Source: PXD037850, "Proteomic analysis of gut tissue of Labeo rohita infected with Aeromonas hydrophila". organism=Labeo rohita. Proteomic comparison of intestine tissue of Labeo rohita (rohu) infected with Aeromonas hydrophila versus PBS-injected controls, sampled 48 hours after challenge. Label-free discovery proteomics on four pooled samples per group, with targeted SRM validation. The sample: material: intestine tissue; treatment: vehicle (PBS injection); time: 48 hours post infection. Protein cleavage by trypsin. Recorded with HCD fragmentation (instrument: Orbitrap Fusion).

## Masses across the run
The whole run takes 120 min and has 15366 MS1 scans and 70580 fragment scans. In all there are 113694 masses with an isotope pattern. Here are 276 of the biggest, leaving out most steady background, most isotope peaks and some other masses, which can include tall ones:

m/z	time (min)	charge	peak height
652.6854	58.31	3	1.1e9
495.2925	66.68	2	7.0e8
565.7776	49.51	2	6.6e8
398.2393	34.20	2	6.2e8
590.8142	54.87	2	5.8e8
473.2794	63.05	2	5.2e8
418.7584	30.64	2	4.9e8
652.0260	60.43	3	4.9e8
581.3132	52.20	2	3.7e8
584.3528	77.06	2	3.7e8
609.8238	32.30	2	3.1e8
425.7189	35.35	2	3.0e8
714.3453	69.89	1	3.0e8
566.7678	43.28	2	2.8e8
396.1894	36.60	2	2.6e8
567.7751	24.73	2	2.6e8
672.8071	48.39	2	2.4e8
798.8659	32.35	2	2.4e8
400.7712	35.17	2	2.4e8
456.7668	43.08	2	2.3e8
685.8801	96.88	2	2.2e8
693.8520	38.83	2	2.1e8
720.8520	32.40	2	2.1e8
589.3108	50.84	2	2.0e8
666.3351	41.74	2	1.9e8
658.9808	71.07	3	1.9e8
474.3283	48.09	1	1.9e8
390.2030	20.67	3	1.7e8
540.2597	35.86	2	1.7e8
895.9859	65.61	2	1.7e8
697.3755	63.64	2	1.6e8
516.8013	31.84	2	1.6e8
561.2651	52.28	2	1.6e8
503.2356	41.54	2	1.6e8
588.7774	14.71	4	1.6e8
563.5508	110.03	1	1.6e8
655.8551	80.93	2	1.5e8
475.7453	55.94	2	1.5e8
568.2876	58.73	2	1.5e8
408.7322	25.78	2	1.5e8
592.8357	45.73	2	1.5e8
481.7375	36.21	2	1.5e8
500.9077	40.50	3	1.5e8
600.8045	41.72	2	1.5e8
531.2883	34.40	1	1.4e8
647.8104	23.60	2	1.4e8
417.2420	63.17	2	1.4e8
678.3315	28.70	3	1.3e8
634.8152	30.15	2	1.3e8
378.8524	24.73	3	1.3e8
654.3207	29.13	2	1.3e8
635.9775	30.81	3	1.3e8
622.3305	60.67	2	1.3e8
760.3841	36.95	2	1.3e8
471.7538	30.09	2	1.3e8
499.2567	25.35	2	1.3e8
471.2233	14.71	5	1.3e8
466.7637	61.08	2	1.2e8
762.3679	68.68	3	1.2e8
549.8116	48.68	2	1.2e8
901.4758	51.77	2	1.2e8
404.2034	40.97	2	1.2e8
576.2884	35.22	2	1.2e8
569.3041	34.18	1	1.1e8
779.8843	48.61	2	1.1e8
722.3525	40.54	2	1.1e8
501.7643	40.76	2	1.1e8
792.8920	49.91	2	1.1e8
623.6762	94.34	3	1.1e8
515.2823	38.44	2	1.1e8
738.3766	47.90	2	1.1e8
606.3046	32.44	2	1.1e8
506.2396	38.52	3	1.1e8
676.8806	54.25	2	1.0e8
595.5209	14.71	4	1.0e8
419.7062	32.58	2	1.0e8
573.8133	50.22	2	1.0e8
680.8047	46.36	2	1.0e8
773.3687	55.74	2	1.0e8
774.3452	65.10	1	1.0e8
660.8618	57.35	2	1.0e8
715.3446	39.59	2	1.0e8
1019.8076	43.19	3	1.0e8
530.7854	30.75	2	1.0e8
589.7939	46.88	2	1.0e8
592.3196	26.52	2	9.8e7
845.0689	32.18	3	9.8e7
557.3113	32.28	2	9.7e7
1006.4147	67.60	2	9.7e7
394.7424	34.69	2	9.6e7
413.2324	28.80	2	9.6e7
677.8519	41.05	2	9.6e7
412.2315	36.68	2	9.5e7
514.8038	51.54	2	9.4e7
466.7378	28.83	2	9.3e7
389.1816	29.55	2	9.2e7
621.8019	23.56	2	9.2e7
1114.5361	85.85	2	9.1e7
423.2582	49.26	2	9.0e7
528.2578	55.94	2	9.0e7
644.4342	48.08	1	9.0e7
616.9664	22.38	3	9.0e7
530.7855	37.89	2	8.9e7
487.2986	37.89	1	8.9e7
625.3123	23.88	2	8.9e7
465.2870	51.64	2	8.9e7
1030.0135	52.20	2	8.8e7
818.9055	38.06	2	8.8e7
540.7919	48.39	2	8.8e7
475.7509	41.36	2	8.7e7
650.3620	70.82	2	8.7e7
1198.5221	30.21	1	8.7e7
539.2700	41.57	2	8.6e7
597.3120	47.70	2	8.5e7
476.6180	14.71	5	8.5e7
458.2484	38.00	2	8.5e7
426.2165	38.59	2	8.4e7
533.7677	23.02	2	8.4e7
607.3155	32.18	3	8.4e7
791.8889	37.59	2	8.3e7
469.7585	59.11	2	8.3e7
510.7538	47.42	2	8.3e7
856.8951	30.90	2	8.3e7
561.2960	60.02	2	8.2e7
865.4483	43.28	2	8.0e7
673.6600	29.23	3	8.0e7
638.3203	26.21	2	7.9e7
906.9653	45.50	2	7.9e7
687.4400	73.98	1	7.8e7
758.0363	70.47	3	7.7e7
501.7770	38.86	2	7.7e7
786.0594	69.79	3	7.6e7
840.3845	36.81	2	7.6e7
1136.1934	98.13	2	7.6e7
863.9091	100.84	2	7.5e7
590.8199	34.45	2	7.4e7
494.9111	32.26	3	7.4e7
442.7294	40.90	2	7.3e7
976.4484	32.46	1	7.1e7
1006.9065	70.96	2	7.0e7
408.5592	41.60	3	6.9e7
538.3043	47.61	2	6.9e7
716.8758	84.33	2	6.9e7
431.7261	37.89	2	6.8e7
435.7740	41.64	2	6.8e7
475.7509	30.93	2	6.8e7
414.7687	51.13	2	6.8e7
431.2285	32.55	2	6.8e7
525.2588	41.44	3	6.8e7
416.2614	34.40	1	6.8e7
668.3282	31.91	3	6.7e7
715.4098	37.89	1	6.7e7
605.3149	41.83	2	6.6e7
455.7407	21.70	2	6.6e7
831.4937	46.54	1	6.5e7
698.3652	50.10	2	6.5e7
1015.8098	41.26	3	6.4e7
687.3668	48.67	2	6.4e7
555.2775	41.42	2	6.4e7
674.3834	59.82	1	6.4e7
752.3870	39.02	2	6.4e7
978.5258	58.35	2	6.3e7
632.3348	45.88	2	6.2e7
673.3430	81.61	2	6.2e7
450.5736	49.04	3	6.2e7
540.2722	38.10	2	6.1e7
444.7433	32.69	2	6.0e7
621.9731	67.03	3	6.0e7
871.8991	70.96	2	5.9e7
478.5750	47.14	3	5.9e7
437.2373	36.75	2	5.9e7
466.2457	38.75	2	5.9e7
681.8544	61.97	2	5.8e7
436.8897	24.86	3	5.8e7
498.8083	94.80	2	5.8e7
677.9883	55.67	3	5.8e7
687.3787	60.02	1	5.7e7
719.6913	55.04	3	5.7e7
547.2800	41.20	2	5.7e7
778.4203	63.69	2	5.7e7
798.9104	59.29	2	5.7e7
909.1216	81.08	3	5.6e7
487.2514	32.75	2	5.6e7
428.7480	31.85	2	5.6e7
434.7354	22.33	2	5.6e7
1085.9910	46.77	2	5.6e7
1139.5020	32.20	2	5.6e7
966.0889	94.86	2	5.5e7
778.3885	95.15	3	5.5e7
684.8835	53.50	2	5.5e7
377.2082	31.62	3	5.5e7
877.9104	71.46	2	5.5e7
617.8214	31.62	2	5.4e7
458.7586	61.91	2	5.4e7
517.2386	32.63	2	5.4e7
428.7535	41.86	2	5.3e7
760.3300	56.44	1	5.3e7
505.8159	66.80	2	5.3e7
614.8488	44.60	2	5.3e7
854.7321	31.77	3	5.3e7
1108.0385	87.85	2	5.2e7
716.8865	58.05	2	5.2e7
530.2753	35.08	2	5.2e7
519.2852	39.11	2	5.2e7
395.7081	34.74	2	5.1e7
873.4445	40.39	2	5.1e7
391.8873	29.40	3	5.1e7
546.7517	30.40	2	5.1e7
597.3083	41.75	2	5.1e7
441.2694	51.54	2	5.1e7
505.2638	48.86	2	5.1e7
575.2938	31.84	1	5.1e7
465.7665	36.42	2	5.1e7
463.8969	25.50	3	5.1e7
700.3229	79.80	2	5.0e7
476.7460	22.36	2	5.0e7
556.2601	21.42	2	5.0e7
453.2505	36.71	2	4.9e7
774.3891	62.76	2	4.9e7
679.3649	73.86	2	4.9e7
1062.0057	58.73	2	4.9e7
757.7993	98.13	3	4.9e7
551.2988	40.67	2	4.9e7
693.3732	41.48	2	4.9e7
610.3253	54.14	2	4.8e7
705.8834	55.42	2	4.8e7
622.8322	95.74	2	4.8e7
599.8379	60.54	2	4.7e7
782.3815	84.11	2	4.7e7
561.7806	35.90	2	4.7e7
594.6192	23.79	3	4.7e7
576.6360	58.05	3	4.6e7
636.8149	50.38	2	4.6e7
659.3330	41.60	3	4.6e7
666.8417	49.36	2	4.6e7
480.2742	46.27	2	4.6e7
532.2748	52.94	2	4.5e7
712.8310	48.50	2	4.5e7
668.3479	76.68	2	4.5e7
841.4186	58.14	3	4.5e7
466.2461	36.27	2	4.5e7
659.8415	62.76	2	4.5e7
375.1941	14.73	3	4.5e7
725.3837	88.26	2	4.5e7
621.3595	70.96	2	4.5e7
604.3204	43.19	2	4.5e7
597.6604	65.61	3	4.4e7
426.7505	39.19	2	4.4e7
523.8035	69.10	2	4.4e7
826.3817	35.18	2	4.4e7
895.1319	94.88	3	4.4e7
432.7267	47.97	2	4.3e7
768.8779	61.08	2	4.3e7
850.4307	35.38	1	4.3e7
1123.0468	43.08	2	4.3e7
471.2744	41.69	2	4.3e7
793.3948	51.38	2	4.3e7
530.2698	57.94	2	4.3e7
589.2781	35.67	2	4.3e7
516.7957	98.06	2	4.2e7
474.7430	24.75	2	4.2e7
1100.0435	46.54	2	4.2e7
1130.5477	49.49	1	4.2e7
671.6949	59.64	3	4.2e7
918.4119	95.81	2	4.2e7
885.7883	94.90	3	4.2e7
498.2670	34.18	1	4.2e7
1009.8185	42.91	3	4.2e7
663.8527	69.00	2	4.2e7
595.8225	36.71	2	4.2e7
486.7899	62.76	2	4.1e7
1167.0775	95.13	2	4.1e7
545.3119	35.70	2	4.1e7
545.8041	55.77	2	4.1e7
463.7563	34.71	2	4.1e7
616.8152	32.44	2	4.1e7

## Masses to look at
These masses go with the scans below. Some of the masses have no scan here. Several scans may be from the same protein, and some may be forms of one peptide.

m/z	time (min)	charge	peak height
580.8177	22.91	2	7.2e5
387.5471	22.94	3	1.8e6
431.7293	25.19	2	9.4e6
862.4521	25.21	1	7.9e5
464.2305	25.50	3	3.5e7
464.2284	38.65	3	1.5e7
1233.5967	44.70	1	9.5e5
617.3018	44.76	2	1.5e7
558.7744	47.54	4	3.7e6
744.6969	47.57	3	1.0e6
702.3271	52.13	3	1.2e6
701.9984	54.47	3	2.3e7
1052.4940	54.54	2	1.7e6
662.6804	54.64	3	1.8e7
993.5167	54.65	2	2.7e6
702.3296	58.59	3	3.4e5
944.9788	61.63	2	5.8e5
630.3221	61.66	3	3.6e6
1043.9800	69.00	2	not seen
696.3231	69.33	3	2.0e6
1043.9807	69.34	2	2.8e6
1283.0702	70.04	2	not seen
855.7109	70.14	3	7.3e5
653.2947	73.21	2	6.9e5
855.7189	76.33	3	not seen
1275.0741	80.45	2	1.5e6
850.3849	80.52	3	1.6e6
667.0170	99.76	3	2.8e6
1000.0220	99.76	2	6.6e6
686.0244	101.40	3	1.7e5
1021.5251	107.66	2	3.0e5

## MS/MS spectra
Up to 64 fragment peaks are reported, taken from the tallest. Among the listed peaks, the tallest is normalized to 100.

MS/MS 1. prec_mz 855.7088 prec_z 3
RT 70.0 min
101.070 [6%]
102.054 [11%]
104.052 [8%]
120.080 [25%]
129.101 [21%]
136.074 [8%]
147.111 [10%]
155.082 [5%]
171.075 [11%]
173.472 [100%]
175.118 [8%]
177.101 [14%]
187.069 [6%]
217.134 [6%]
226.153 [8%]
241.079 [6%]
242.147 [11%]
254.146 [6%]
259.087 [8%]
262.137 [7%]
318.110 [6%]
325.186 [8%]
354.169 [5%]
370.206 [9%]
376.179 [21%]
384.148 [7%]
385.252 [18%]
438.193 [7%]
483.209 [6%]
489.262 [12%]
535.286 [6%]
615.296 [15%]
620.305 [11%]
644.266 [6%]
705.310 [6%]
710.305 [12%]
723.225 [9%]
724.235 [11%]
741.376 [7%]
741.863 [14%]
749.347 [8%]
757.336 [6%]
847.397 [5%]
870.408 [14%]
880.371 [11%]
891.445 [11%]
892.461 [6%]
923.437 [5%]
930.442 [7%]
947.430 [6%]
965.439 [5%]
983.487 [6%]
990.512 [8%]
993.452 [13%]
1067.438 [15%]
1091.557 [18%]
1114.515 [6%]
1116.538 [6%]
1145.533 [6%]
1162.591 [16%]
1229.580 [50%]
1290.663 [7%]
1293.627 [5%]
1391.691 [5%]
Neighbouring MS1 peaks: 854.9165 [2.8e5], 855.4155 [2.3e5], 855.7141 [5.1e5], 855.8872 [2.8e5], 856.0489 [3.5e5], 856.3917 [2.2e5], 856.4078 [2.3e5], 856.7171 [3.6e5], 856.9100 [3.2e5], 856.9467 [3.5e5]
Ions assigned: y1 (147.11); y2 (262.14); y3 (376.18); y4 (489.26); y5 (620.31); y6 (749.35); y9 (1067.44); b2 (242.15); b3 (370.21); b6 (741.38); b7 (870.41); b8 (983.49); y1-H2O (129.10); imm. Q (101.07); imm. E (102.05); imm. M (104.05)
Proposed peptides:
1. IQQLEEELEEEQGNM(ox)EMINDK (confidence 0.90)

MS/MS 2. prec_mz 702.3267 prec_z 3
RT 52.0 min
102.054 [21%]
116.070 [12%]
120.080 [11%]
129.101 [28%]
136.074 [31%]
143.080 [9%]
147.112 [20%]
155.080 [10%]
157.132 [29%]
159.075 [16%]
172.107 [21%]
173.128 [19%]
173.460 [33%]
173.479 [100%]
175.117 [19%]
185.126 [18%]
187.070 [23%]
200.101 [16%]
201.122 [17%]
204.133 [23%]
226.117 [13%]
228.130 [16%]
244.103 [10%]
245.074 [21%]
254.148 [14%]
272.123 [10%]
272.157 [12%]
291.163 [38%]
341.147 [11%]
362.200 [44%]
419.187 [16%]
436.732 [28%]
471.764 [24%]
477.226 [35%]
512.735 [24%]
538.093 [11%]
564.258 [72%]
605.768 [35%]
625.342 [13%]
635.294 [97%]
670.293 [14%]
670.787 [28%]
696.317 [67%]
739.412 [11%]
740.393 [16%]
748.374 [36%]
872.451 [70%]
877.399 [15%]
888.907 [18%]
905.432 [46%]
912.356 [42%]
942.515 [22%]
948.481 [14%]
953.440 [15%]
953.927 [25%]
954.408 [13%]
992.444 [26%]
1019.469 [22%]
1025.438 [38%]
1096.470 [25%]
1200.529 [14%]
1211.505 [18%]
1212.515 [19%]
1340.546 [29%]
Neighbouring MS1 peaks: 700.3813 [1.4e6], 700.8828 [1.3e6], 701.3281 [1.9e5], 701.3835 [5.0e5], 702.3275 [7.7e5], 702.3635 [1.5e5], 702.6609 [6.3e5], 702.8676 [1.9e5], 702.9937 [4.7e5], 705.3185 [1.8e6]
Ions assigned: y1 (147.11); y2 (204.13); y3 (291.16); y4 (362.20); y5 (477.23); y6 (564.26); y7 (635.29); y8 (748.37); y10 (992.44); y17++ (888.91); b2 (200.10); y1-H2O (129.10); b8-NH3 (912.36); b9-NH3 (1025.44); b9-H2O++ (512.74); b10-NH3 (1096.47); b11-NH3 (1211.51); b11-H2O++ (605.77); b12-NH3 (1340.55); b12-H2O++ (670.29); a2 (172.11); precursor-H2O+++ (696.32); internal LA-CO (157.13); internal AS (159.08); internal LA (185.13); internal AD (187.07); internal DE (245.07); internal LAS-H2O (254.15); internal AEA (272.12); internal LAS (272.16); imm. E (102.05); b11-NH3 iso1 (1212.52)
Proposed peptides:
1. QAEAERDELADELASN(deam)ASGK (confidence 0.99)

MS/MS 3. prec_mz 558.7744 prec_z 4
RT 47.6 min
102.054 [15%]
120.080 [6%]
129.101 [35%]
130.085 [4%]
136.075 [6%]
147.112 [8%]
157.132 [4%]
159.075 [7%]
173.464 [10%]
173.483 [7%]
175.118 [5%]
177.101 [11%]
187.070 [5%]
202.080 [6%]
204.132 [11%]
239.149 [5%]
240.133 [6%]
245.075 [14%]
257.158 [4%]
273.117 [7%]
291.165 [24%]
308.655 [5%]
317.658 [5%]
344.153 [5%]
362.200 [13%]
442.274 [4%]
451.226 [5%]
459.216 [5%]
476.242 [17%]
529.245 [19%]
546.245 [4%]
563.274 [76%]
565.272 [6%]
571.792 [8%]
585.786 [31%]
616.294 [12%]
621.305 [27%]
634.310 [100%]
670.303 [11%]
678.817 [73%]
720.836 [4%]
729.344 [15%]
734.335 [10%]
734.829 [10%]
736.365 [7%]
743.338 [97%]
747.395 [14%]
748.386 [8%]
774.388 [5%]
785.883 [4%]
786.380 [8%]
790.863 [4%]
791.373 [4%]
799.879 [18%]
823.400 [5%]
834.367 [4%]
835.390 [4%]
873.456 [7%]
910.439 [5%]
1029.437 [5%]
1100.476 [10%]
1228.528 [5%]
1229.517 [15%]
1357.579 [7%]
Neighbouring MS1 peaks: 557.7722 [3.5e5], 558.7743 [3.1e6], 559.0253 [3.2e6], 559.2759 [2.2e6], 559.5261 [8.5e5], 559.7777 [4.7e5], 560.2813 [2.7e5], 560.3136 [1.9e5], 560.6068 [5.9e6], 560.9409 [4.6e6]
Against scan 2, this peptide measures about 127.11 Da heavier. Shared peaks include scan 2's y1, y2, y3 and y4.
Ions assigned: y1 (147.11); y2 (204.13); y3 (291.17); y4 (362.20); y5 (476.24); y6 (563.27); y7 (634.31); y7++ (317.66); y8 (747.40); b2 (257.16); b9++ (529.25); b10++ (585.79); b11++ (621.31); b12++ (678.82); b13++ (743.34); b14++ (799.88); b15++ (835.39); y1-H2O (129.10); y1-NH3 (130.09); y5-NH3 (459.22); y6-NH3 (546.25); y7-H2O (616.29); y7-H2O++ (308.66); b2-H2O (239.15); b2-NH3 (240.13); b2-H2O++ (120.08); b12-NH3++ (670.30); b13-H2O++ (734.34); b13-NH3++ (734.83); b14-NH3++ (791.37); internal AS (159.08); internal AD (187.07); internal SN (202.08); internal DE (245.08); internal ASN (273.12); internal ASNA (344.15); imm. E (102.05)
Proposed peptides:
1. KQAEAERDELADELASNASGK (confidence 0.99)

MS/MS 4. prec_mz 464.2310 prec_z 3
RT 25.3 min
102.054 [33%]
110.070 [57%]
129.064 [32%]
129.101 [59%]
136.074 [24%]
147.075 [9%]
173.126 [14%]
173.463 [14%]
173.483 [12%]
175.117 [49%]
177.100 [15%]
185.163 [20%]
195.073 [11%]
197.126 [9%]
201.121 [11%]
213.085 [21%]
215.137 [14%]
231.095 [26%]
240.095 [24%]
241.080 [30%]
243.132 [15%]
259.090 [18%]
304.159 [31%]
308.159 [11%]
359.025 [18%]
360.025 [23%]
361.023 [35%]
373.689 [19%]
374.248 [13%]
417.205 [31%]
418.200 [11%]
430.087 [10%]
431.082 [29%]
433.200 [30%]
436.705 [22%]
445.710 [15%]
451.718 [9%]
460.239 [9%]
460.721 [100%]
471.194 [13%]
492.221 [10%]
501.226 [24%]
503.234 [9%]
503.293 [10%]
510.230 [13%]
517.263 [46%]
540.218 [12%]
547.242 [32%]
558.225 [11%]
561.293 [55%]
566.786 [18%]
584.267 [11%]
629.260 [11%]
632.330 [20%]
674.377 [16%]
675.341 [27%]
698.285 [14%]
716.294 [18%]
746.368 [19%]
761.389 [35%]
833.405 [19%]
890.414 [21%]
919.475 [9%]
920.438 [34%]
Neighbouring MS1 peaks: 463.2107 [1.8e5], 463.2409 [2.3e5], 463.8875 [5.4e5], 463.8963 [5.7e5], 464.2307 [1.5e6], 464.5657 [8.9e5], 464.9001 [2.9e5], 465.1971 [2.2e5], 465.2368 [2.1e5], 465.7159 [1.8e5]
Ions assigned: y1 (175.12); y2 (304.16); y3 (418.20); y4 (547.24); y5 (675.34); y6 (746.37); y6++ (373.69); y7 (833.41); y7++ (417.21); y8 (920.44); y8++ (460.72); y9++ (517.26); b2 (259.09); y8-H2O++ (451.72); b2-H2O (241.08); a1 (102.05); a2 (231.10); internal KENE (501.23)
Proposed peptides:
1. EEVLSSAKENER (confidence 0.99)
Probably co-isolated: HGFESASIKEER/3 at m/z 463.90, with y3 (433.20); b4 (471.19); b5 (558.23); y4 (561.29); b6 (629.26); y5 (674.38); b7 (716.29); y8 (919.48)

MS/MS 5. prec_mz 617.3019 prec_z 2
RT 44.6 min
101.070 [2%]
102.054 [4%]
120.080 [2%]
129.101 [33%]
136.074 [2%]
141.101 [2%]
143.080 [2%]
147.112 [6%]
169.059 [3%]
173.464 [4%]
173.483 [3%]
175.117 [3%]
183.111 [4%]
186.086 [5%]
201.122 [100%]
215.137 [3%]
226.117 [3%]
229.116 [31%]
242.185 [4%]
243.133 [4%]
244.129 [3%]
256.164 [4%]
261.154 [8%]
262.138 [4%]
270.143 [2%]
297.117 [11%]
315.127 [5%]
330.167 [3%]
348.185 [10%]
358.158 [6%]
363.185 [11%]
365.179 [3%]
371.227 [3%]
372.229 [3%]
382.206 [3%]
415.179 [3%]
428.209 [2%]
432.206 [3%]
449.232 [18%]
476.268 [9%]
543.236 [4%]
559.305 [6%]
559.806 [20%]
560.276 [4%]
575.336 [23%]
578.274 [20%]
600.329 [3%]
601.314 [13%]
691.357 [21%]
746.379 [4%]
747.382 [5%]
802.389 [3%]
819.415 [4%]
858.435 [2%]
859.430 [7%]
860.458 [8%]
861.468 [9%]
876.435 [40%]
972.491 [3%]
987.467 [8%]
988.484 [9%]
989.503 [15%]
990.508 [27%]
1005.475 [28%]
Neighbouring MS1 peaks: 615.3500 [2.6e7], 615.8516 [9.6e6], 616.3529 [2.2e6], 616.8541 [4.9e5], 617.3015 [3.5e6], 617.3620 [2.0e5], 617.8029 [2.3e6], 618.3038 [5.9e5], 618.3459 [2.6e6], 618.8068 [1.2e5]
Ions assigned: y1 (147.11); y2 (261.15); y3 (348.19); y4 (449.23); y5 (578.27); y6 (691.36); y7 (819.42); y8 (876.44); y9 (1005.48); b2 (229.12); b3 (358.16); b4 (415.18); b5 (543.24); y1-H2O (129.10); y2-NH3 (244.13); y4-NH3 (432.21); y7-NH3 (802.39); y9-H2O (987.47); a2 (201.12); a3 (330.17); internal GQ (186.09); internal LE-CO (215.14); internal LE (243.13); internal EGQ-H2O (297.12); internal EGQ (315.13); internal LEGQ (428.21); imm. Q (101.07); imm. E (102.05)
Proposed peptides:
1. DLEGQIETSNK (confidence 0.99)

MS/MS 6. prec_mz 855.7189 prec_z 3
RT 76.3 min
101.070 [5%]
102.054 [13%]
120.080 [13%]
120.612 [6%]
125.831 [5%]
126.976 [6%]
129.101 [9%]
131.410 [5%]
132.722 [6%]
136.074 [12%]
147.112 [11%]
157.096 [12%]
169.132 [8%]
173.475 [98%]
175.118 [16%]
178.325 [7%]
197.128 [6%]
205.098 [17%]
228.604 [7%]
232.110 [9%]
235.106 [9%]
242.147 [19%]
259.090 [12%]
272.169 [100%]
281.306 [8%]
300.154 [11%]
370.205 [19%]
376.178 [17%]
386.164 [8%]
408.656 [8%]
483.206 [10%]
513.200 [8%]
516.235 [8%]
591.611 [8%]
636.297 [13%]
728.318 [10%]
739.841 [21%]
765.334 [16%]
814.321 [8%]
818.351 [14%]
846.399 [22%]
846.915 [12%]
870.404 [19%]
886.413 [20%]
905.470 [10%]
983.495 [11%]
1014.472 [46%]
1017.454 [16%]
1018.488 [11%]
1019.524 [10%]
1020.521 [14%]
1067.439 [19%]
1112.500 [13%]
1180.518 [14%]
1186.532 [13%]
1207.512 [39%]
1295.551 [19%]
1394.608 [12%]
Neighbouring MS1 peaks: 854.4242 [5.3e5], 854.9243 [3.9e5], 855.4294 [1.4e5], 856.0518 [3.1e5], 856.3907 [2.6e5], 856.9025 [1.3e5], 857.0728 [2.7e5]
Same precursor as scan 1, but 6 min later. A modification may sit on another residue here, which would move the fragments between the two sites. Shared peaks include scan 1's b2, b3, b7, b8, y1, y3 and y9.
Ions assigned: y1 (147.11); y3 (376.18); y5 (636.30); y6 (765.33); y9 (1067.44); b2 (242.15); b3 (370.21); b7 (870.40); b8 (983.50); y1-H2O (129.10); imm. Q (101.07); imm. E (102.05)
Proposed peptides:
1. IQQLEEELEEEQGNMEM(ox)INDK (confidence 0.90)

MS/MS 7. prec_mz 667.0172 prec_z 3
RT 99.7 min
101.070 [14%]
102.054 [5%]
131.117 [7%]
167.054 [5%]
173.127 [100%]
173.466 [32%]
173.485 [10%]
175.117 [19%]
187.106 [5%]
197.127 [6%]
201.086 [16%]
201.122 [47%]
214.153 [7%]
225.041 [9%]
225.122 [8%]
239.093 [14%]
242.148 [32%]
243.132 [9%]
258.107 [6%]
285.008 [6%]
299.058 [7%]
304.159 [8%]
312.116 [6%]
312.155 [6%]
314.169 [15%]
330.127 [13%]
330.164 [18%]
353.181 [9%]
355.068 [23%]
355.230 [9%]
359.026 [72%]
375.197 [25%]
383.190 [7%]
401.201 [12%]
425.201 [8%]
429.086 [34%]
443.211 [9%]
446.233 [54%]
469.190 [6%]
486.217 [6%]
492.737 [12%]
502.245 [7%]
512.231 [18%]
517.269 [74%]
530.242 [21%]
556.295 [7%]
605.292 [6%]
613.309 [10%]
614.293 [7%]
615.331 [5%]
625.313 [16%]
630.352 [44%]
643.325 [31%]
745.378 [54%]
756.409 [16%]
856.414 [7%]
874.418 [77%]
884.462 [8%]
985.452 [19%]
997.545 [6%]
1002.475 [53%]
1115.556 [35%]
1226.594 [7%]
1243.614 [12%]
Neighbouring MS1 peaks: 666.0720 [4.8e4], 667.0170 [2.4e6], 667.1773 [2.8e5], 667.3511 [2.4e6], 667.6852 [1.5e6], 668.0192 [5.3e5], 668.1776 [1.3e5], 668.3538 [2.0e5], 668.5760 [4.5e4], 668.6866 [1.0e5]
Ions assigned: y1 (175.12); y2 (304.16); y3 (375.20); y4 (446.23); y5 (517.27); y6 (630.35); y7 (745.38); y8 (874.42); y9 (1002.48); y10 (1115.56); y11 (1243.61); b2 (201.12); b3 (330.16); b4 (401.20); b5 (530.24); b6 (643.33); b7 (756.41); b8 (884.46); b9 (997.55); y8-H2O (856.41); y9-NH3 (985.45); y9-H2O++ (492.74); y11-NH3 (1226.59); y11-H2O++ (613.31); b3-H2O (312.16); b4-H2O (383.19); b5-H2O (512.23); b6-H2O (625.31); a2 (173.13); a5 (502.25); a6 (615.33); internal EA (201.09); internal LQ-CO (214.15); internal LE-H2O (225.12); internal LQ (242.15); internal LE (243.13); internal QE (258.11); internal EAE-H2O (312.12); internal LEA (314.17); internal EAE (330.13); internal LLQ (355.23); internal LEAE (443.21); internal LQED (486.22); imm. Q (101.07); imm. E (102.05)
Proposed peptides:
1. SLEAELLQLQEDLAAAER (confidence 0.99)

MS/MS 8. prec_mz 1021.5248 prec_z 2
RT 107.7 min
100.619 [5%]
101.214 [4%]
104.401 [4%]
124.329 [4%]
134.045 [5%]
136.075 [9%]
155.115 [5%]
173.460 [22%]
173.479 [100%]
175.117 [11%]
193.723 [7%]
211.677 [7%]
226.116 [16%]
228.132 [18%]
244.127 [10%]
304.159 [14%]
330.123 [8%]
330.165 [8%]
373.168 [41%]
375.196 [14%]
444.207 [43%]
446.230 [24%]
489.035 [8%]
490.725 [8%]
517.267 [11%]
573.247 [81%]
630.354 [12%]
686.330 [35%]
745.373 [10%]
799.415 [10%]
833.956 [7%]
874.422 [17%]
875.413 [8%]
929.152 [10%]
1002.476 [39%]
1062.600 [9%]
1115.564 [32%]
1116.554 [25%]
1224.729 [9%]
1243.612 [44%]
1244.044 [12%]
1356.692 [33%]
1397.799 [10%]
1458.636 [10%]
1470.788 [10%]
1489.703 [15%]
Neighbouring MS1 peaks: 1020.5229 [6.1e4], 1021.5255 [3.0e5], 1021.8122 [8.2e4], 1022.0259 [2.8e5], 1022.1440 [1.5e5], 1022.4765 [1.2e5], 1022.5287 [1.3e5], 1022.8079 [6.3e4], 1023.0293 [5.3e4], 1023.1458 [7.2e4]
Against scan 7, this peptide measures about 43.01 Da heavier. Shared peaks include that scan's y4, y5, y6, y7, y8, y9, y10 and y11. Shifted by that mass: that scan's b2 to 244.13, b3 to 373.17, b4 to 444.21, b5 to 573.25, b6 to 686.33.
Ions assigned: y1 (175.12); y2 (304.16); y3 (375.20); y4 (446.23); y5 (517.27); y6 (630.35); y7 (745.37); y8 (874.42); y9 (1002.48); y10 (1115.56); y11 (1243.61); y12 (1356.69); b2 (244.13); b3 (373.17); b4 (444.21); b5 (573.25); b6 (686.33); b7 (799.42); b2-H2O (226.12)
Proposed peptides:
1. (carb)-SLEAELLQLQEDLAAAER (confidence 0.90)

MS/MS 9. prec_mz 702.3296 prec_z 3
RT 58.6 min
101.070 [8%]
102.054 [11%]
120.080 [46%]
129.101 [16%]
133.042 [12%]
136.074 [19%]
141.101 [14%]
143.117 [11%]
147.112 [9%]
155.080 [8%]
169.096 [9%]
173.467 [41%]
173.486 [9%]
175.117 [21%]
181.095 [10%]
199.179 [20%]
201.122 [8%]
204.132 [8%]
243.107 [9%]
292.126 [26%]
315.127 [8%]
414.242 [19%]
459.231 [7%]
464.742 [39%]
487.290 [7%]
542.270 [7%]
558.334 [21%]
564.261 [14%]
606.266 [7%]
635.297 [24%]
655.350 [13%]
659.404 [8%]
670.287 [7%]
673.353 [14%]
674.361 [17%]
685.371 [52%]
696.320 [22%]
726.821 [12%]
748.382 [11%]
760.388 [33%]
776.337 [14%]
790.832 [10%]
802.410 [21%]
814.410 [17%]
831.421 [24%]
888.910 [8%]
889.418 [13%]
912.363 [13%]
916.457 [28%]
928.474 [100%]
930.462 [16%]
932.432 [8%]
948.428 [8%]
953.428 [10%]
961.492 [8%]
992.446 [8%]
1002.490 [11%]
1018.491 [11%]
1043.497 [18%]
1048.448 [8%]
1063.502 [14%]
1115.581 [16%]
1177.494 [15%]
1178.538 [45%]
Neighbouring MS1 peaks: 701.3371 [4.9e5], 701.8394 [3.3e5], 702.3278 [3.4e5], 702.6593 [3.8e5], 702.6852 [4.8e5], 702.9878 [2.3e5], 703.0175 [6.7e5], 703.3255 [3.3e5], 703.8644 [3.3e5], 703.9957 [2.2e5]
The same precursor as scan 2, but 7 min later. The peaks in common include scan 2's y1, y2, y6, y7, y8, y10 and y17++.
Ions assigned: y1 (147.11); y2 (204.13); y6 (564.26); y7 (635.30); y8 (748.38); y10 (992.45); y11 (1063.50); y17++ (888.91); y18++ (953.43); y1-H2O (129.10); b8-NH3 (912.36); b11-NH3++ (606.27); b12-H2O++ (670.29); b13-H2O++ (726.82); a1 (101.07); precursor-H2O+++ (696.32); imm. E (102.05); y17++ iso1 (889.42)
Proposed peptides:
1. QAEAERDELADELASN(deam)ASGK (confidence 0.80)

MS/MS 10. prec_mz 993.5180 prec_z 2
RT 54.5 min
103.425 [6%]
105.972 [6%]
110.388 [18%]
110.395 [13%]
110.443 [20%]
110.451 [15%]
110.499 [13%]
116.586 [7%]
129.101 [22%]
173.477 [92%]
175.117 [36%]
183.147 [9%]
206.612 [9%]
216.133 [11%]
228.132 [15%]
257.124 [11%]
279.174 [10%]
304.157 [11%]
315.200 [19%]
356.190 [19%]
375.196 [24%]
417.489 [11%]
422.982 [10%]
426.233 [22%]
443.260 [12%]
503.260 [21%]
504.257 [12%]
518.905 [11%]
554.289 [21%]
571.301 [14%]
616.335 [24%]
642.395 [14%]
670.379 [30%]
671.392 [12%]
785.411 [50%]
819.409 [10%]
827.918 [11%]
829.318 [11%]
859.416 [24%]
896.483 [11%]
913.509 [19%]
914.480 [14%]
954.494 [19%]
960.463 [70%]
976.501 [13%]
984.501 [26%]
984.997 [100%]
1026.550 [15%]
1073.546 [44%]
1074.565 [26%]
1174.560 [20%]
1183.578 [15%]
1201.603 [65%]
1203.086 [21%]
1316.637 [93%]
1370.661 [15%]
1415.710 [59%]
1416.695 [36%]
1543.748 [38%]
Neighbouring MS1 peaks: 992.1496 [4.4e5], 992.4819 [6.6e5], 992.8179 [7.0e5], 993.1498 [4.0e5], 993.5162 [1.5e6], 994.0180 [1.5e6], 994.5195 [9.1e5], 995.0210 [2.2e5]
Ions assigned: y1 (175.12); y2 (304.16); y3 (375.20); y4 (503.26); y5 (616.34); y7 (859.42); y8 (960.46); y9 (1073.55); y10 (1201.60); y11 (1316.64); y12 (1415.71); y13 (1543.75); b2 (216.13); b3 (315.20); b4 (443.26); b6 (670.38); b7 (785.41); b9 (1026.55); b12 (1370.66); y10-H2O (1183.58); b4-NH3 (426.23); b5-NH3 (554.29); precursor-H2O++ (984.50); precursor-NH3++ (985.00); internal VQ (228.13); internal QQ (257.12); internal VQQ (356.19)
Proposed peptides:
1. KSVQQVDQLTNELQAER (confidence 0.99)

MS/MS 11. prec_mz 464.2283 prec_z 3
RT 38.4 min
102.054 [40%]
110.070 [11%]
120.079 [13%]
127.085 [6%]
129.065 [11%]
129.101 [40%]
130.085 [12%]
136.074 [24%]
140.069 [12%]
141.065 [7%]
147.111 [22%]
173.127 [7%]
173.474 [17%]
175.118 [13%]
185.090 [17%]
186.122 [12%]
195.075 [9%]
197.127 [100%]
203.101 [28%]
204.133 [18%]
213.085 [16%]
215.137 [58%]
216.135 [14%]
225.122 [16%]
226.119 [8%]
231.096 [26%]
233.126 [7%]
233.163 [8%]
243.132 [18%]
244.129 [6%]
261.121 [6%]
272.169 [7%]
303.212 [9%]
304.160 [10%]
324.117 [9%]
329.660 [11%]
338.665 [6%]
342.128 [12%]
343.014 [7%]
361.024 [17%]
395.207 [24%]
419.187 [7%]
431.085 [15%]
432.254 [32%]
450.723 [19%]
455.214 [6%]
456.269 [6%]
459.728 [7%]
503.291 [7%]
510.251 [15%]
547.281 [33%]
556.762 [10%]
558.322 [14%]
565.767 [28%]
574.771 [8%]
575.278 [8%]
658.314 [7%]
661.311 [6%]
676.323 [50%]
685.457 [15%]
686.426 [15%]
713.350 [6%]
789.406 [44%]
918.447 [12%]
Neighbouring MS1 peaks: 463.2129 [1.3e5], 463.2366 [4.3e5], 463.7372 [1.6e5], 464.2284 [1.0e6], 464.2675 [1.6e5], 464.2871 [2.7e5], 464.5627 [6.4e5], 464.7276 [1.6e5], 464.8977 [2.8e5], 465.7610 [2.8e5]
Ions assigned: y1 (147.11); y2 (303.21); y3 (432.25); y4 (547.28); y5 (676.32); y5++ (338.67); y6 (789.41); y6++ (395.21); y7 (918.45); y7++ (459.73); y8++ (510.25); y9++ (574.77); b2 (243.13); y1-H2O (129.10); y1-NH3 (130.09); y5-H2O (658.31); y5-H2O++ (329.66); y7-H2O++ (450.72); y9-H2O++ (565.77); b2-H2O (225.12); b4-H2O (455.21); a1 (102.05); a2 (215.14); internal ET-CO (203.10); internal ET-H2O (213.09); internal ET (231.10)
Proposed peptides:
1. ELETELEDERK (confidence 0.99)

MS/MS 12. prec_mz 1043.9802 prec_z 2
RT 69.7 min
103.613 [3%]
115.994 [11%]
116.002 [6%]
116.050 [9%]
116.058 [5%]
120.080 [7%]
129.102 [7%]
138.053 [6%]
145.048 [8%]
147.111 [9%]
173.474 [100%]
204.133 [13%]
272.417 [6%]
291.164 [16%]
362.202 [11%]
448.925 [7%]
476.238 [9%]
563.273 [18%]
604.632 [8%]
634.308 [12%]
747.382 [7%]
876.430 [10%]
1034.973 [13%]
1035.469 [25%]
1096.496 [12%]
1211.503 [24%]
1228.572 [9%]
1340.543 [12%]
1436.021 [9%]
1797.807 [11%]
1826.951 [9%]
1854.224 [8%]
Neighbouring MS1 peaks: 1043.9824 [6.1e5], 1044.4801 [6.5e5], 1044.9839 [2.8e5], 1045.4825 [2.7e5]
Compared with scan 2, the neutral mass is about 18.01 Da lighter. Recurring here: scan 2's y1, y2, y3 and y4.
Ions assigned: y1 (147.11); y2 (204.13); y3 (291.16); y4 (362.20); y5 (476.24); y6 (563.27); y7 (634.31); y8 (747.38); y9 (876.43); b11 (1211.50); b12 (1340.54); y1-H2O (129.10); precursor-H2O++ (1034.97); precursor-NH3++ (1035.47)
Proposed peptides:
1. (pyro)-QAEAERDELADELASNASGK (confidence 0.99)

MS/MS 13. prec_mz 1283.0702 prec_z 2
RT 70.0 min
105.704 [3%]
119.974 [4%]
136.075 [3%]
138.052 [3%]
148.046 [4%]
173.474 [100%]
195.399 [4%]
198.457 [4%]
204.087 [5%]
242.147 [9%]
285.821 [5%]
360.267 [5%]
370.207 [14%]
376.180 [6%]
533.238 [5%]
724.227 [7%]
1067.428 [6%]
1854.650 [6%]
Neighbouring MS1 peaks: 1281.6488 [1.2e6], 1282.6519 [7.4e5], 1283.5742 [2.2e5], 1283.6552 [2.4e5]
Ions assigned: y3 (376.18); y9 (1067.43); b2 (242.15); b3 (370.21)
Proposed peptides:
1. IQQLEEELEEEQGNM(ox)EMINDK (confidence 0.35)
2. IQQLEEELEEEQGNMEM(ox)INDK (confidence 0.25)
The site of the modification is ambiguous.

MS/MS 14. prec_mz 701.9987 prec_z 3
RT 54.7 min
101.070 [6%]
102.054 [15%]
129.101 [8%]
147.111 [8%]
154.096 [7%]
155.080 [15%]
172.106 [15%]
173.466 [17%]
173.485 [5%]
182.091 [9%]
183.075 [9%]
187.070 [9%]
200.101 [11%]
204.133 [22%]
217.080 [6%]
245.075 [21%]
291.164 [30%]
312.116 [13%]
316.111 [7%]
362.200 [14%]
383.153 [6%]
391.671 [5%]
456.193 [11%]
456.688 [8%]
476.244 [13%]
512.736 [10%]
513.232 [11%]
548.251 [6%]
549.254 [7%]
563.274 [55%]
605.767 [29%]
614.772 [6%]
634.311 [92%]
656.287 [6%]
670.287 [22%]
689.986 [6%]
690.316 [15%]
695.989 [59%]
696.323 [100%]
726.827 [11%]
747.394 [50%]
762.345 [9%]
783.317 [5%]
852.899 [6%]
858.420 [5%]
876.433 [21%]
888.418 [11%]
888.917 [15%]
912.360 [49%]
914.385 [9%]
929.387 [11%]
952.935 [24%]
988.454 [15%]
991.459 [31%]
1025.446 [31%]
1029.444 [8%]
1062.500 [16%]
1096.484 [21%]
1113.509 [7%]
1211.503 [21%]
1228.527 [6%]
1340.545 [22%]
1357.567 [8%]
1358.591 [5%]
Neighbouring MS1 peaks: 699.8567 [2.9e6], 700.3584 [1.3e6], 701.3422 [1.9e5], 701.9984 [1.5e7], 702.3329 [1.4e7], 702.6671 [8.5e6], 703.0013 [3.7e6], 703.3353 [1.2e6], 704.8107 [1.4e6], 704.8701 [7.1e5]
Against scan 2, this peptide measures about 0.98 Da lighter. The peaks in common include that scan's b2, y1, y2, y3 and y4. Moved by the same mass: scan 2's y5 to 476.24, y6 to 563.27, y7 to 634.31, y8 to 747.39, y10 to 991.46.
Ions assigned: y1 (147.11); y2 (204.13); y3 (291.16); y4 (362.20); y5 (476.24); y6 (563.27); y7 (634.31); y8 (747.39); y9 (876.43); y10 (991.46); y11 (1062.50); y16++ (852.90); y17++ (888.42); y18++ (952.94); y19++ (988.45); b2 (200.10); b8 (929.39); b10 (1113.51); b11 (1228.53); b11++ (614.77); b12 (1357.57); y1-H2O (129.10); y9-H2O (858.42); b2-H2O (182.09); b2-NH3 (183.08); b3-NH3 (312.12); b4-NH3 (383.15); b7-NH3 (783.32); b7-H2O++ (391.67); b8-NH3 (912.36); b8-H2O++ (456.19); b8-NH3++ (456.69); b9-NH3 (1025.45); b9-H2O++ (512.74); b9-NH3++ (513.23); b10-NH3 (1096.48); b10-H2O++ (548.25); b11-NH3 (1211.50); b11-H2O++ (605.77); b12-NH3 (1340.55); b12-H2O++ (670.29); b13-H2O++ (726.83); b14-H2O++ (762.35); a1 (101.07); a2 (172.11); precursor-H2O+++ (695.99); precursor-NH3+++ (696.32); internal AD (187.07); internal DE-CO (217.08); internal DE (245.08); internal ADE (316.11); imm. E (102.05); y17++ iso1 (888.92)
Proposed peptides:
1. QAEAERDELADELASNASGK (confidence 0.99)

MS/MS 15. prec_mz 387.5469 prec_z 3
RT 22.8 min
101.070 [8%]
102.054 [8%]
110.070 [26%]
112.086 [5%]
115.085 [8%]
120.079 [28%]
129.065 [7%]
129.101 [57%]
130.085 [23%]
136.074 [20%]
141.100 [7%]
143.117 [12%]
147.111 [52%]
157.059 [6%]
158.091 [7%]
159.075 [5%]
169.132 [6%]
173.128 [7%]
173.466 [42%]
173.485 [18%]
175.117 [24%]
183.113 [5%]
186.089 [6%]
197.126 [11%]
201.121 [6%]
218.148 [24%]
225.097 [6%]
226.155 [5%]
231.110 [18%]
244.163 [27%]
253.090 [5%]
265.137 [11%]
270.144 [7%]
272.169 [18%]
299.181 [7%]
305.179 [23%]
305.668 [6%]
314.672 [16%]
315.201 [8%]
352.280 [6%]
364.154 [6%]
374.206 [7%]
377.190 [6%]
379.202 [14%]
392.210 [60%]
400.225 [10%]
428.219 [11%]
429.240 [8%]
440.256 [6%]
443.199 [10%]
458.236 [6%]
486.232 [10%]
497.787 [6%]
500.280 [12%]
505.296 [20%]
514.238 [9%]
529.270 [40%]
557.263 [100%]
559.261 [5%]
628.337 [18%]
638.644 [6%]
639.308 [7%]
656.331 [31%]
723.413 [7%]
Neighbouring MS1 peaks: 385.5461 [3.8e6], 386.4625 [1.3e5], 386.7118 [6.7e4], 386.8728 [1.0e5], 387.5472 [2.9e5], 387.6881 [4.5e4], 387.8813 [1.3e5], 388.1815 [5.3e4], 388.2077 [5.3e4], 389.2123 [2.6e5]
Ions assigned: y1 (147.11); y2 (218.15); y3 (305.18); y4 (392.21); y5 (505.30); b3 (299.18); b4 (428.22); b5 (557.26); b6 (656.33); y1-H2O (129.10); y1-NH3 (130.09); y2-NH3 (201.12); b6-NH3 (639.31); a2 (115.09); a4 (400.23); a5 (529.27); a6 (628.34); imm. E (102.05); imm. R-NH3 (112.09)
Proposed peptides:
1. AAREEVLSSAK (confidence 0.99)

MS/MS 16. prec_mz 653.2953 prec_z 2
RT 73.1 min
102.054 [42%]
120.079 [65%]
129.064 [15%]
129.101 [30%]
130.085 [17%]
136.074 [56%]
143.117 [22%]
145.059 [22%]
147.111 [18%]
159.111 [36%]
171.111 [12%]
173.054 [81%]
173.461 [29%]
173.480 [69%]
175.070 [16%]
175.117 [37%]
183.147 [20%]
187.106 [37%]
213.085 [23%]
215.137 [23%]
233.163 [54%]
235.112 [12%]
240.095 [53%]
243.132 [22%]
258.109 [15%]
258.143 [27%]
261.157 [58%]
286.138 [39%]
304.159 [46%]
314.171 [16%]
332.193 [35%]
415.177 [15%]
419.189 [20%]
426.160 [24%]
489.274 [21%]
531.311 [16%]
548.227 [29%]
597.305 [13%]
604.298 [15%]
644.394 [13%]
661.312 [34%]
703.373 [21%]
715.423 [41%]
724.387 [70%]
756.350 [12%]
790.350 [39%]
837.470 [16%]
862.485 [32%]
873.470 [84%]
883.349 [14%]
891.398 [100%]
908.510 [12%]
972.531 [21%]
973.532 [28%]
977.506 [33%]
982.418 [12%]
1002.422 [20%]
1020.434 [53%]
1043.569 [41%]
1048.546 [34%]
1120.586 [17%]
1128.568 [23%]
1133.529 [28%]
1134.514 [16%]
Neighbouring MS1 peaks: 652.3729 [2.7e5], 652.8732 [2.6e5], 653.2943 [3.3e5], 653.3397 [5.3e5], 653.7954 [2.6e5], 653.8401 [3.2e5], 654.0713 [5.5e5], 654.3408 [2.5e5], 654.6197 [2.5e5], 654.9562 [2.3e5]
Ions assigned: y1 (175.12); y2 (304.16); y3 (419.19); y4 (548.23); y5 (661.31); y6 (790.35); y7 (891.40); y8 (1020.43); y9 (1133.53); b1 (173.05); b2 (286.14); b3 (415.18); b8 (1002.42); a1 (145.06); a2 (258.14); imm. E (102.05)
Proposed peptides:
1. (carb)-ELETELEDER (confidence 0.90)

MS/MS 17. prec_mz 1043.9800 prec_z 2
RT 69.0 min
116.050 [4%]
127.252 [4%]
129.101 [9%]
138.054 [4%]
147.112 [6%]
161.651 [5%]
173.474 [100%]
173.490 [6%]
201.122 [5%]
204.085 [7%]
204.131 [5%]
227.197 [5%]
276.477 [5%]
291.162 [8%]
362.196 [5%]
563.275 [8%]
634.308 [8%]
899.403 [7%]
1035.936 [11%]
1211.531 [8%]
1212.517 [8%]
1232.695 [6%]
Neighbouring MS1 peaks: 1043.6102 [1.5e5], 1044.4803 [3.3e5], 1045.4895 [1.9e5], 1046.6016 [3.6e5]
The same precursor as scan 12. The peaks in common include that scan's y1, y2, y3, y4, y6 and y7.
Ions assigned: y1 (147.11); y2 (204.13); y3 (291.16); y4 (362.20); y6 (563.28); y7 (634.31); b11 (1211.53); y1-H2O (129.10)
Proposed peptides:
1. (pyro)-QAEAERDELADELASNASGK (confidence 0.90)

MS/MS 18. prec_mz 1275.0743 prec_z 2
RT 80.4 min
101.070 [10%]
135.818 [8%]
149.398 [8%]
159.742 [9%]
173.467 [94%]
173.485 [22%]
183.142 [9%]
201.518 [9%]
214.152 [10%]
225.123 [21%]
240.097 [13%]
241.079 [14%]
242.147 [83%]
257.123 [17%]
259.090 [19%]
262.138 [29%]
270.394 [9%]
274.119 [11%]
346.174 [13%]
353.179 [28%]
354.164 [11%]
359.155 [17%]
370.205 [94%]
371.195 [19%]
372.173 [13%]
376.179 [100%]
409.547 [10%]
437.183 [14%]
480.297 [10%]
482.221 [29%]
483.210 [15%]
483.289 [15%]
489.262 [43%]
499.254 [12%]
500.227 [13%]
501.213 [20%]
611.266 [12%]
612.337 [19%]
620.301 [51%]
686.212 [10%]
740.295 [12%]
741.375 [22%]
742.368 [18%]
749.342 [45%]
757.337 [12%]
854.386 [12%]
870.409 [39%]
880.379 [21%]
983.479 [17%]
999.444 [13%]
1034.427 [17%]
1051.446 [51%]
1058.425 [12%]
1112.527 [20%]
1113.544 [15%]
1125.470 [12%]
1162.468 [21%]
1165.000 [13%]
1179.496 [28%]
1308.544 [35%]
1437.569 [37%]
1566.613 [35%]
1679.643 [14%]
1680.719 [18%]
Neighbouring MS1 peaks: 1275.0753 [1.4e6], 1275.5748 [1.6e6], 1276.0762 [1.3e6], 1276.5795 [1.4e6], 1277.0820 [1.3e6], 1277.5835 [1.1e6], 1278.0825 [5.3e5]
Compared with scan 1, the neutral mass is about 15.97 Da lighter. Recurring here: that scan's b3, b6, b7, y2, y3, y4, y5 and y6. Shifted by that mass: scan 1's y9 to 1051.45.
Ions assigned: y2 (262.14); y3 (376.18); y4 (489.26); y5 (620.30); y6 (749.34); y7 (880.38); y9 (1051.45); y10 (1179.50); y11 (1308.54); y12 (1437.57); y13 (1566.61); b2 (242.15); b3 (370.21); b4 (483.29); b5 (612.34); b6 (741.38); b7 (870.41); b9 (1112.53); y3-NH3 (359.16); y9-NH3 (1034.43); y10-NH3 (1162.47); b2-NH3 (225.12); b3-NH3 (353.18); a2 (214.15); internal EE-H2O (241.08); internal QQ (257.12); internal EE (259.09); internal LEE-H2O (354.16); internal LEE (372.17); internal QLEE (500.23); internal LEEE (501.21); imm. Q (101.07)
Proposed peptides:
1. IQQLEEELEEEQGNMEMINDK (confidence 0.99)

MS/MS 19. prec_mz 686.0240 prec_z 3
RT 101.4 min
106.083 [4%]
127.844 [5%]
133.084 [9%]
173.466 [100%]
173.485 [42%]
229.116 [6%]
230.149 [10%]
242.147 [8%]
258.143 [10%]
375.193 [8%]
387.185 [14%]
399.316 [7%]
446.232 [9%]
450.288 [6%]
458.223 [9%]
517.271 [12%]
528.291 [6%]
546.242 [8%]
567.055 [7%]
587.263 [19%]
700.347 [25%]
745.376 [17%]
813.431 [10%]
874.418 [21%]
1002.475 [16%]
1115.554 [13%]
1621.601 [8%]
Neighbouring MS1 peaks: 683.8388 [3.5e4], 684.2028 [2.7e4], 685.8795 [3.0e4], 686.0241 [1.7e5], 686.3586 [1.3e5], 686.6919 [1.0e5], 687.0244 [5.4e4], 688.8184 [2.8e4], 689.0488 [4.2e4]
Compared with scan 7, the neutral mass is about 57.02 Da heavier. Recurring here: scan 7's y3, y4, y5, y7, y8, y9 and y10. Shifted by that mass: scan 7's b2 to 258.14, b3 to 387.19, b4 to 458.22, b5 to 587.26, b6 to 700.35.
Ions assigned: y3 (375.19); y4 (446.23); y5 (517.27); y7 (745.38); y8 (874.42); y9 (1002.48); y10 (1115.55); b2 (258.14); b3 (387.19); b4 (458.22); b5 (587.26); b6 (700.35); b7 (813.43); a2 (230.15); internal DL (229.12); internal LQ (242.15)
Proposed peptides:
1. (cam)-SLEAELLQLQEDLAAAER (confidence 0.75)

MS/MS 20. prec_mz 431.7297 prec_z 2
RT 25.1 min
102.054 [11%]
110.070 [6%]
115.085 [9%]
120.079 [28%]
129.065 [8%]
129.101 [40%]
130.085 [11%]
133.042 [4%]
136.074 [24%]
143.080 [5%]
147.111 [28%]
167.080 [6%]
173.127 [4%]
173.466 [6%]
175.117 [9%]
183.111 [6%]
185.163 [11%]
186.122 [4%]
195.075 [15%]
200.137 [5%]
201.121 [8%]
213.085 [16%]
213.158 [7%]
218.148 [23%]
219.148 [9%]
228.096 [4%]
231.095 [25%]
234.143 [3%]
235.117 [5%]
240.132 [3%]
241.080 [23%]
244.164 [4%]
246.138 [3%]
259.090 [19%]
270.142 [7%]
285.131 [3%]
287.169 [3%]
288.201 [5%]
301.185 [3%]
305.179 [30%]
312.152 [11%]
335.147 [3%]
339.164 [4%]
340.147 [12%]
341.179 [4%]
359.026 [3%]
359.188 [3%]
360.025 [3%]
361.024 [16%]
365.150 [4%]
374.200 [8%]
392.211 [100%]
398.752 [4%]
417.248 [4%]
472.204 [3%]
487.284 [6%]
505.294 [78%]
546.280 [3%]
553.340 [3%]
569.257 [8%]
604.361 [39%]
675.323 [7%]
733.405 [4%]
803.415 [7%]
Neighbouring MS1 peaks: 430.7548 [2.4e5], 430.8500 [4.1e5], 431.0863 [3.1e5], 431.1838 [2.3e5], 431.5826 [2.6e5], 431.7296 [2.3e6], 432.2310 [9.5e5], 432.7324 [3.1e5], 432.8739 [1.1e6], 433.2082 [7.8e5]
Against scan 15, the neutral mass is about 298.17 Da lighter. The peaks in common include scan 15's y1, y2, y3, y4 and y5. Shifted by that mass: scan 15's b5 to 259.09 (b2 here).
Ions assigned: y1 (147.11); y2 (218.15); y3 (305.18); y4 (392.21); y5 (505.29); y6 (604.36); y7 (733.41); b2 (259.09); y1-H2O (129.10); y1-NH3 (130.09); y2-H2O (200.14); y2-NH3 (201.12); y3-H2O (287.17); y4-H2O (374.20); y5-H2O (487.28); b2-H2O (241.08); b3-H2O (340.15); a1 (102.05); a2 (231.10); internal VL-CO (185.16); internal VL (213.16); internal LSSA (359.19)
Proposed peptides:
1. EEVLSSAK (confidence 0.99)

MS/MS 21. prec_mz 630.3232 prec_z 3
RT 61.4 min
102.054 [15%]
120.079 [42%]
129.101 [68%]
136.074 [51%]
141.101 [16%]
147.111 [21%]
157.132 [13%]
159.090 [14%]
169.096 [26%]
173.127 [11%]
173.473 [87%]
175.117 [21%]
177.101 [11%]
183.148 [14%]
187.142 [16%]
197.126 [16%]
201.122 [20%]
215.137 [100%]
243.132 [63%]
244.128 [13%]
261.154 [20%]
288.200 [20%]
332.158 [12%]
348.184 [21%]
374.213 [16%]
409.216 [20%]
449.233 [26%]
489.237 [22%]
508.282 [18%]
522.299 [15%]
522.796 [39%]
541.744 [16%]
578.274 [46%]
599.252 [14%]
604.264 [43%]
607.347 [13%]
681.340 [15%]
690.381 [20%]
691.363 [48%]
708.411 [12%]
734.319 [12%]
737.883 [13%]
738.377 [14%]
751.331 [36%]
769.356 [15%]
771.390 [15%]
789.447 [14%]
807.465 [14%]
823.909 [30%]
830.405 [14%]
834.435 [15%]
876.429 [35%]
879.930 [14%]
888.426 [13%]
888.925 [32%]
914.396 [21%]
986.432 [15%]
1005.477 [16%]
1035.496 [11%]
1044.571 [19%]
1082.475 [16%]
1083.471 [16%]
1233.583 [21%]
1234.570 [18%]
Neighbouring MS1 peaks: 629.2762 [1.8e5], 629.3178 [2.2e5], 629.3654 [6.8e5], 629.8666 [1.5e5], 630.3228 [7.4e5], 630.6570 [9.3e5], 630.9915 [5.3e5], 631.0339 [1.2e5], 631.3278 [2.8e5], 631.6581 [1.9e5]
Against scan 5, this peptide measures about 655.36 Da heavier. Shared peaks include scan 5's y1, y2, y3, y4, y5, y6, y8 and y9.
Ions assigned: y1 (147.11); y2 (261.15); y3 (348.18); y4 (449.23); y5 (578.27); y6 (691.36); y8 (876.43); y9 (1005.48); y11 (1233.58); y12++ (681.34); y13++ (737.88); y15++ (823.91); y16++ (888.43); b2 (243.13); b7 (771.39); y1-H2O (129.10); y2-NH3 (244.13); a2 (215.14); imm. E (102.05)
Proposed peptides:
1. LEGDIKDLEGQIETSNK (confidence 0.99)

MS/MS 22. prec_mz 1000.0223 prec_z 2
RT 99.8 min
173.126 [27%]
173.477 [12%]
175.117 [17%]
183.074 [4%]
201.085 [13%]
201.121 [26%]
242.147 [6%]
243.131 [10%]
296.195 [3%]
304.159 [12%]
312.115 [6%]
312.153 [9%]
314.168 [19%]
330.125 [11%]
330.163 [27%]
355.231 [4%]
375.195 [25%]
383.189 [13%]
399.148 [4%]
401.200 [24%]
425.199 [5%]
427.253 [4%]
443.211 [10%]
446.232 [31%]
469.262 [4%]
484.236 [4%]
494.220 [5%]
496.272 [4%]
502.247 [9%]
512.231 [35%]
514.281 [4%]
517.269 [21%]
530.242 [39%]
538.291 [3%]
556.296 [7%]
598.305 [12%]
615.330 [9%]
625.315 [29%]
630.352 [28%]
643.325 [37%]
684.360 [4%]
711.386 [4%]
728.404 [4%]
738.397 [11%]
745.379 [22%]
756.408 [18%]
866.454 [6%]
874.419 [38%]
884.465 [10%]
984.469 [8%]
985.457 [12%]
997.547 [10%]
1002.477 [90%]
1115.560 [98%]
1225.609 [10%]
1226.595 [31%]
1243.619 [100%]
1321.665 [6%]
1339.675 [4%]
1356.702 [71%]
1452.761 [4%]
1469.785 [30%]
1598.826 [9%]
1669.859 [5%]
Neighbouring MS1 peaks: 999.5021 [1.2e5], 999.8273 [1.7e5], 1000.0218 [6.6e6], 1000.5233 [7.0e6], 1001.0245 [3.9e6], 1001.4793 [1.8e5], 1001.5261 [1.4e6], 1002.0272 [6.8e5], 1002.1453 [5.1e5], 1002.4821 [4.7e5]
The same neutral mass as scan 7, at another charge and at about the same time. Shared peaks include scan 7's y4, y5, y6, y7, y8, y9, y10 and y11.
Ions assigned: y1 (175.12); y2 (304.16); y3 (375.20); y4 (446.23); y5 (517.27); y6 (630.35); y7 (745.38); y8 (874.42); y9 (1002.48); y10 (1115.56); y11 (1243.62); y12 (1356.70); y13 (1469.79); y14 (1598.83); y15 (1669.86); b2 (201.12); b3 (330.16); b4 (401.20); b5 (530.24); b6 (643.33); b7 (756.41); b8 (884.47); b9 (997.55); y9-H2O (984.47); y9-NH3 (985.46); y11-H2O (1225.61); y11-NH3 (1226.60); y12-NH3 (1339.68); y13-NH3 (1452.76); b3-H2O (312.15); b4-H2O (383.19); b5-H2O (512.23); b6-H2O (625.32); b7-H2O (738.40); b8-H2O (866.45); a2 (173.13); a5 (502.25); a6 (615.33); internal EA-H2O (183.07); internal EA (201.09); internal LQ (242.15); internal LE (243.13); internal EAE-H2O (312.12); internal LEA (314.17); internal EAE (330.13); internal LLQ (355.23); internal AELL (427.25); internal LEAE (443.21)
Proposed peptides:
1. SLEAELLQLQEDLAAAER (confidence 0.99)

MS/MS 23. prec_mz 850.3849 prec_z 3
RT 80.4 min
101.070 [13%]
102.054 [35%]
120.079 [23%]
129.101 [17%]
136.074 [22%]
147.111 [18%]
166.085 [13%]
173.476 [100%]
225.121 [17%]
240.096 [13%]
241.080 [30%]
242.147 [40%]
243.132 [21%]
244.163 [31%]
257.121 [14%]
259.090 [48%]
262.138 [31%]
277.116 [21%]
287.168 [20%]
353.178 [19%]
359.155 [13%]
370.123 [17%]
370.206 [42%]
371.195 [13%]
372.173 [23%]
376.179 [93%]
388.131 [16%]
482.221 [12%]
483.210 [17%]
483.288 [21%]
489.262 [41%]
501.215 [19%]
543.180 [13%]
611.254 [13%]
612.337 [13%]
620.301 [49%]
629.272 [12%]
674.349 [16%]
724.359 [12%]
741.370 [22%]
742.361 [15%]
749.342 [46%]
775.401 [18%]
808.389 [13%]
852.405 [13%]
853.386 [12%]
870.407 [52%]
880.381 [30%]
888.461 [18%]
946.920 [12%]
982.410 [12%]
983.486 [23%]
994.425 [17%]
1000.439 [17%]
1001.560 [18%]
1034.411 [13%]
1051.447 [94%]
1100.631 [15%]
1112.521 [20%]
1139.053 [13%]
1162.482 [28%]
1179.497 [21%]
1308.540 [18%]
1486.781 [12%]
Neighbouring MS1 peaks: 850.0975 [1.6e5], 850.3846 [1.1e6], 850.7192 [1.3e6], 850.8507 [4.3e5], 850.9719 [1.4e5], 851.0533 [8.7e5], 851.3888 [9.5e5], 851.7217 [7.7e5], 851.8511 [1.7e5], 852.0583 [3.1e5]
Same neutral mass as scan 18, in a different charge state and at about the same time. Recurring here: that scan's y3, y4, y5, y6, y7, y9, y10 and y11.
Ions assigned: y1 (147.11); y2 (262.14); y3 (376.18); y4 (489.26); y5 (620.30); y6 (749.34); y7 (880.38); y8 (994.43); y9 (1051.45); y10 (1179.50); y11 (1308.54); b2 (242.15); b3 (370.21); b4 (483.29); b6 (741.37); b7 (870.41); b8 (983.49); y1-H2O (129.10); y3-NH3 (359.16); y9-NH3 (1034.41); y10-NH3 (1162.48); b2-NH3 (225.12); b3-NH3 (353.18); b7-H2O (852.41); b7-NH3 (853.39); internal EE-H2O (241.08); internal LE (243.13); internal QQ (257.12); internal EE (259.09); internal EEE-H2O (370.12); internal LEE (372.17); internal EEE (388.13); internal LEEE (501.22); imm. Q (101.07); imm. E (102.05)
Proposed peptides:
1. IQQLEEELEEEQGNMEMINDK (confidence 0.99)

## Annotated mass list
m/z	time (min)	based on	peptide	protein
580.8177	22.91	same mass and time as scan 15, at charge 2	AAREEVLSSAK	Myosin-11-like isoform X1 (A0A498NNZ3)
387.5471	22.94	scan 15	AAREEVLSSAK	Myosin-11-like isoform X1 (A0A498NNZ3)
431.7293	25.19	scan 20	EEVLSSAK	Myosin-11-like isoform X1 (A0A498NNZ3)
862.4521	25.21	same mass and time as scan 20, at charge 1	EEVLSSAK	Myosin-11-like isoform X1 (A0A498NNZ3)
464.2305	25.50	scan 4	EEVLSSAKENER	Myosin-11-like isoform X1 (A0A498NNZ3)
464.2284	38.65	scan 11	ELETELEDERK	Myosin-11-like isoform X1 (A0A498NNZ3)
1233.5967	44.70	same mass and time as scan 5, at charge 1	DLEGQIETSNK	Myosin-11-like isoform X1 (A0A498NNZ3)
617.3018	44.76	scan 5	DLEGQIETSNK	Myosin-11-like isoform X1 (A0A498NNZ3)
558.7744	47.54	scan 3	KQAEAERDELADELASNASGK	Myosin-11-like isoform X1 (A0A498NNZ3)
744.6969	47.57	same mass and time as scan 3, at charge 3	KQAEAERDELADELASNASGK	Myosin-11-like isoform X1 (A0A498NNZ3)
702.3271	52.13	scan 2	QAEAERDELADELASN(deam)ASGK	Myosin-11-like isoform X1 (A0A498NNZ3)
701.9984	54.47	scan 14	QAEAERDELADELASNASGK	Myosin-11-like isoform X1 (A0A498NNZ3)
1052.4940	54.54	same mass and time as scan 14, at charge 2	QAEAERDELADELASNASGK	Myosin-11-like isoform X1 (A0A498NNZ3)
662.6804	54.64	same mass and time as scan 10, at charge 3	KSVQQVDQLTNELQAER	Myosin-11-like isoform X1 (A0A498NNZ3)
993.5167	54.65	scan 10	KSVQQVDQLTNELQAER	Myosin-11-like isoform X1 (A0A498NNZ3)
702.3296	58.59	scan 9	QAEAERDELADELASN(deam)ASGK (uncertain)	Myosin-11-like isoform X1 (A0A498NNZ3), if the peptide is right
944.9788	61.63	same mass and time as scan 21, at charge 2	LEGDIKDLEGQIETSNK	Myosin-11-like isoform X1 (A0A498NNZ3)
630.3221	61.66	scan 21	LEGDIKDLEGQIETSNK	Myosin-11-like isoform X1 (A0A498NNZ3)
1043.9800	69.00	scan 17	(pyro)-QAEAERDELADELASNASGK	Myosin-11-like isoform X1 (A0A498NNZ3)
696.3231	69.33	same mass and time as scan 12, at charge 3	(pyro)-QAEAERDELADELASNASGK	Myosin-11-like isoform X1 (A0A498NNZ3)
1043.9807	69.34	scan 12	(pyro)-QAEAERDELADELASNASGK	Myosin-11-like isoform X1 (A0A498NNZ3)
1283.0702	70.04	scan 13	IQQLEEELEEEQGNM(ox)EMINDK (only a guess)	Myosin-11-like isoform X1 (A0A498NNZ3), if the peptide is right
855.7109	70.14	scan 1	IQQLEEELEEEQGNM(ox)EMINDK	Myosin-11-like isoform X1 (A0A498NNZ3)
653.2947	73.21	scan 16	(carb)-ELETELEDER	Myosin-11-like isoform X1 (A0A498NNZ3)
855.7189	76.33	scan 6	IQQLEEELEEEQGNMEM(ox)INDK	Myosin-11-like isoform X1 (A0A498NNZ3)
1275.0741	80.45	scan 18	IQQLEEELEEEQGNMEMINDK	Myosin-11-like isoform X1 (A0A498NNZ3)
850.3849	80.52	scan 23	IQQLEEELEEEQGNMEMINDK	Myosin-11-like isoform X1 (A0A498NNZ3)
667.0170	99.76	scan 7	SLEAELLQLQEDLAAAER	Myosin-11-like isoform X1 (A0A498NNZ3)
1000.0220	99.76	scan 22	SLEAELLQLQEDLAAAER	Myosin-11-like isoform X1 (A0A498NNZ3)
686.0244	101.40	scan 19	(cam)-SLEAELLQLQEDLAAAER (uncertain)	Myosin-11-like isoform X1 (A0A498NNZ3), if the peptide is right
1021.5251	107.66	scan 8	(carb)-SLEAELLQLQEDLAAAER	Myosin-11-like isoform X1 (A0A498NNZ3)

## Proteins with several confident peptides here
- Scans 1, 2, 3, 4, 5, 6, 7, 8, 10, 11, 12, 14, 15, 16, 17, 18, 20, 21, 22 and 23: 12 peptides of Myosin-11-like isoform X1 (ROHU_015601, A0A498NNZ3). These scans cover residues 1476-1486, 1498-1514, 1542-1556, 1560-1577, 1580-1600, 1614-1634 and 1637-1653 of its 1816 residues. Scans 9, 13 and 19 may belong here too.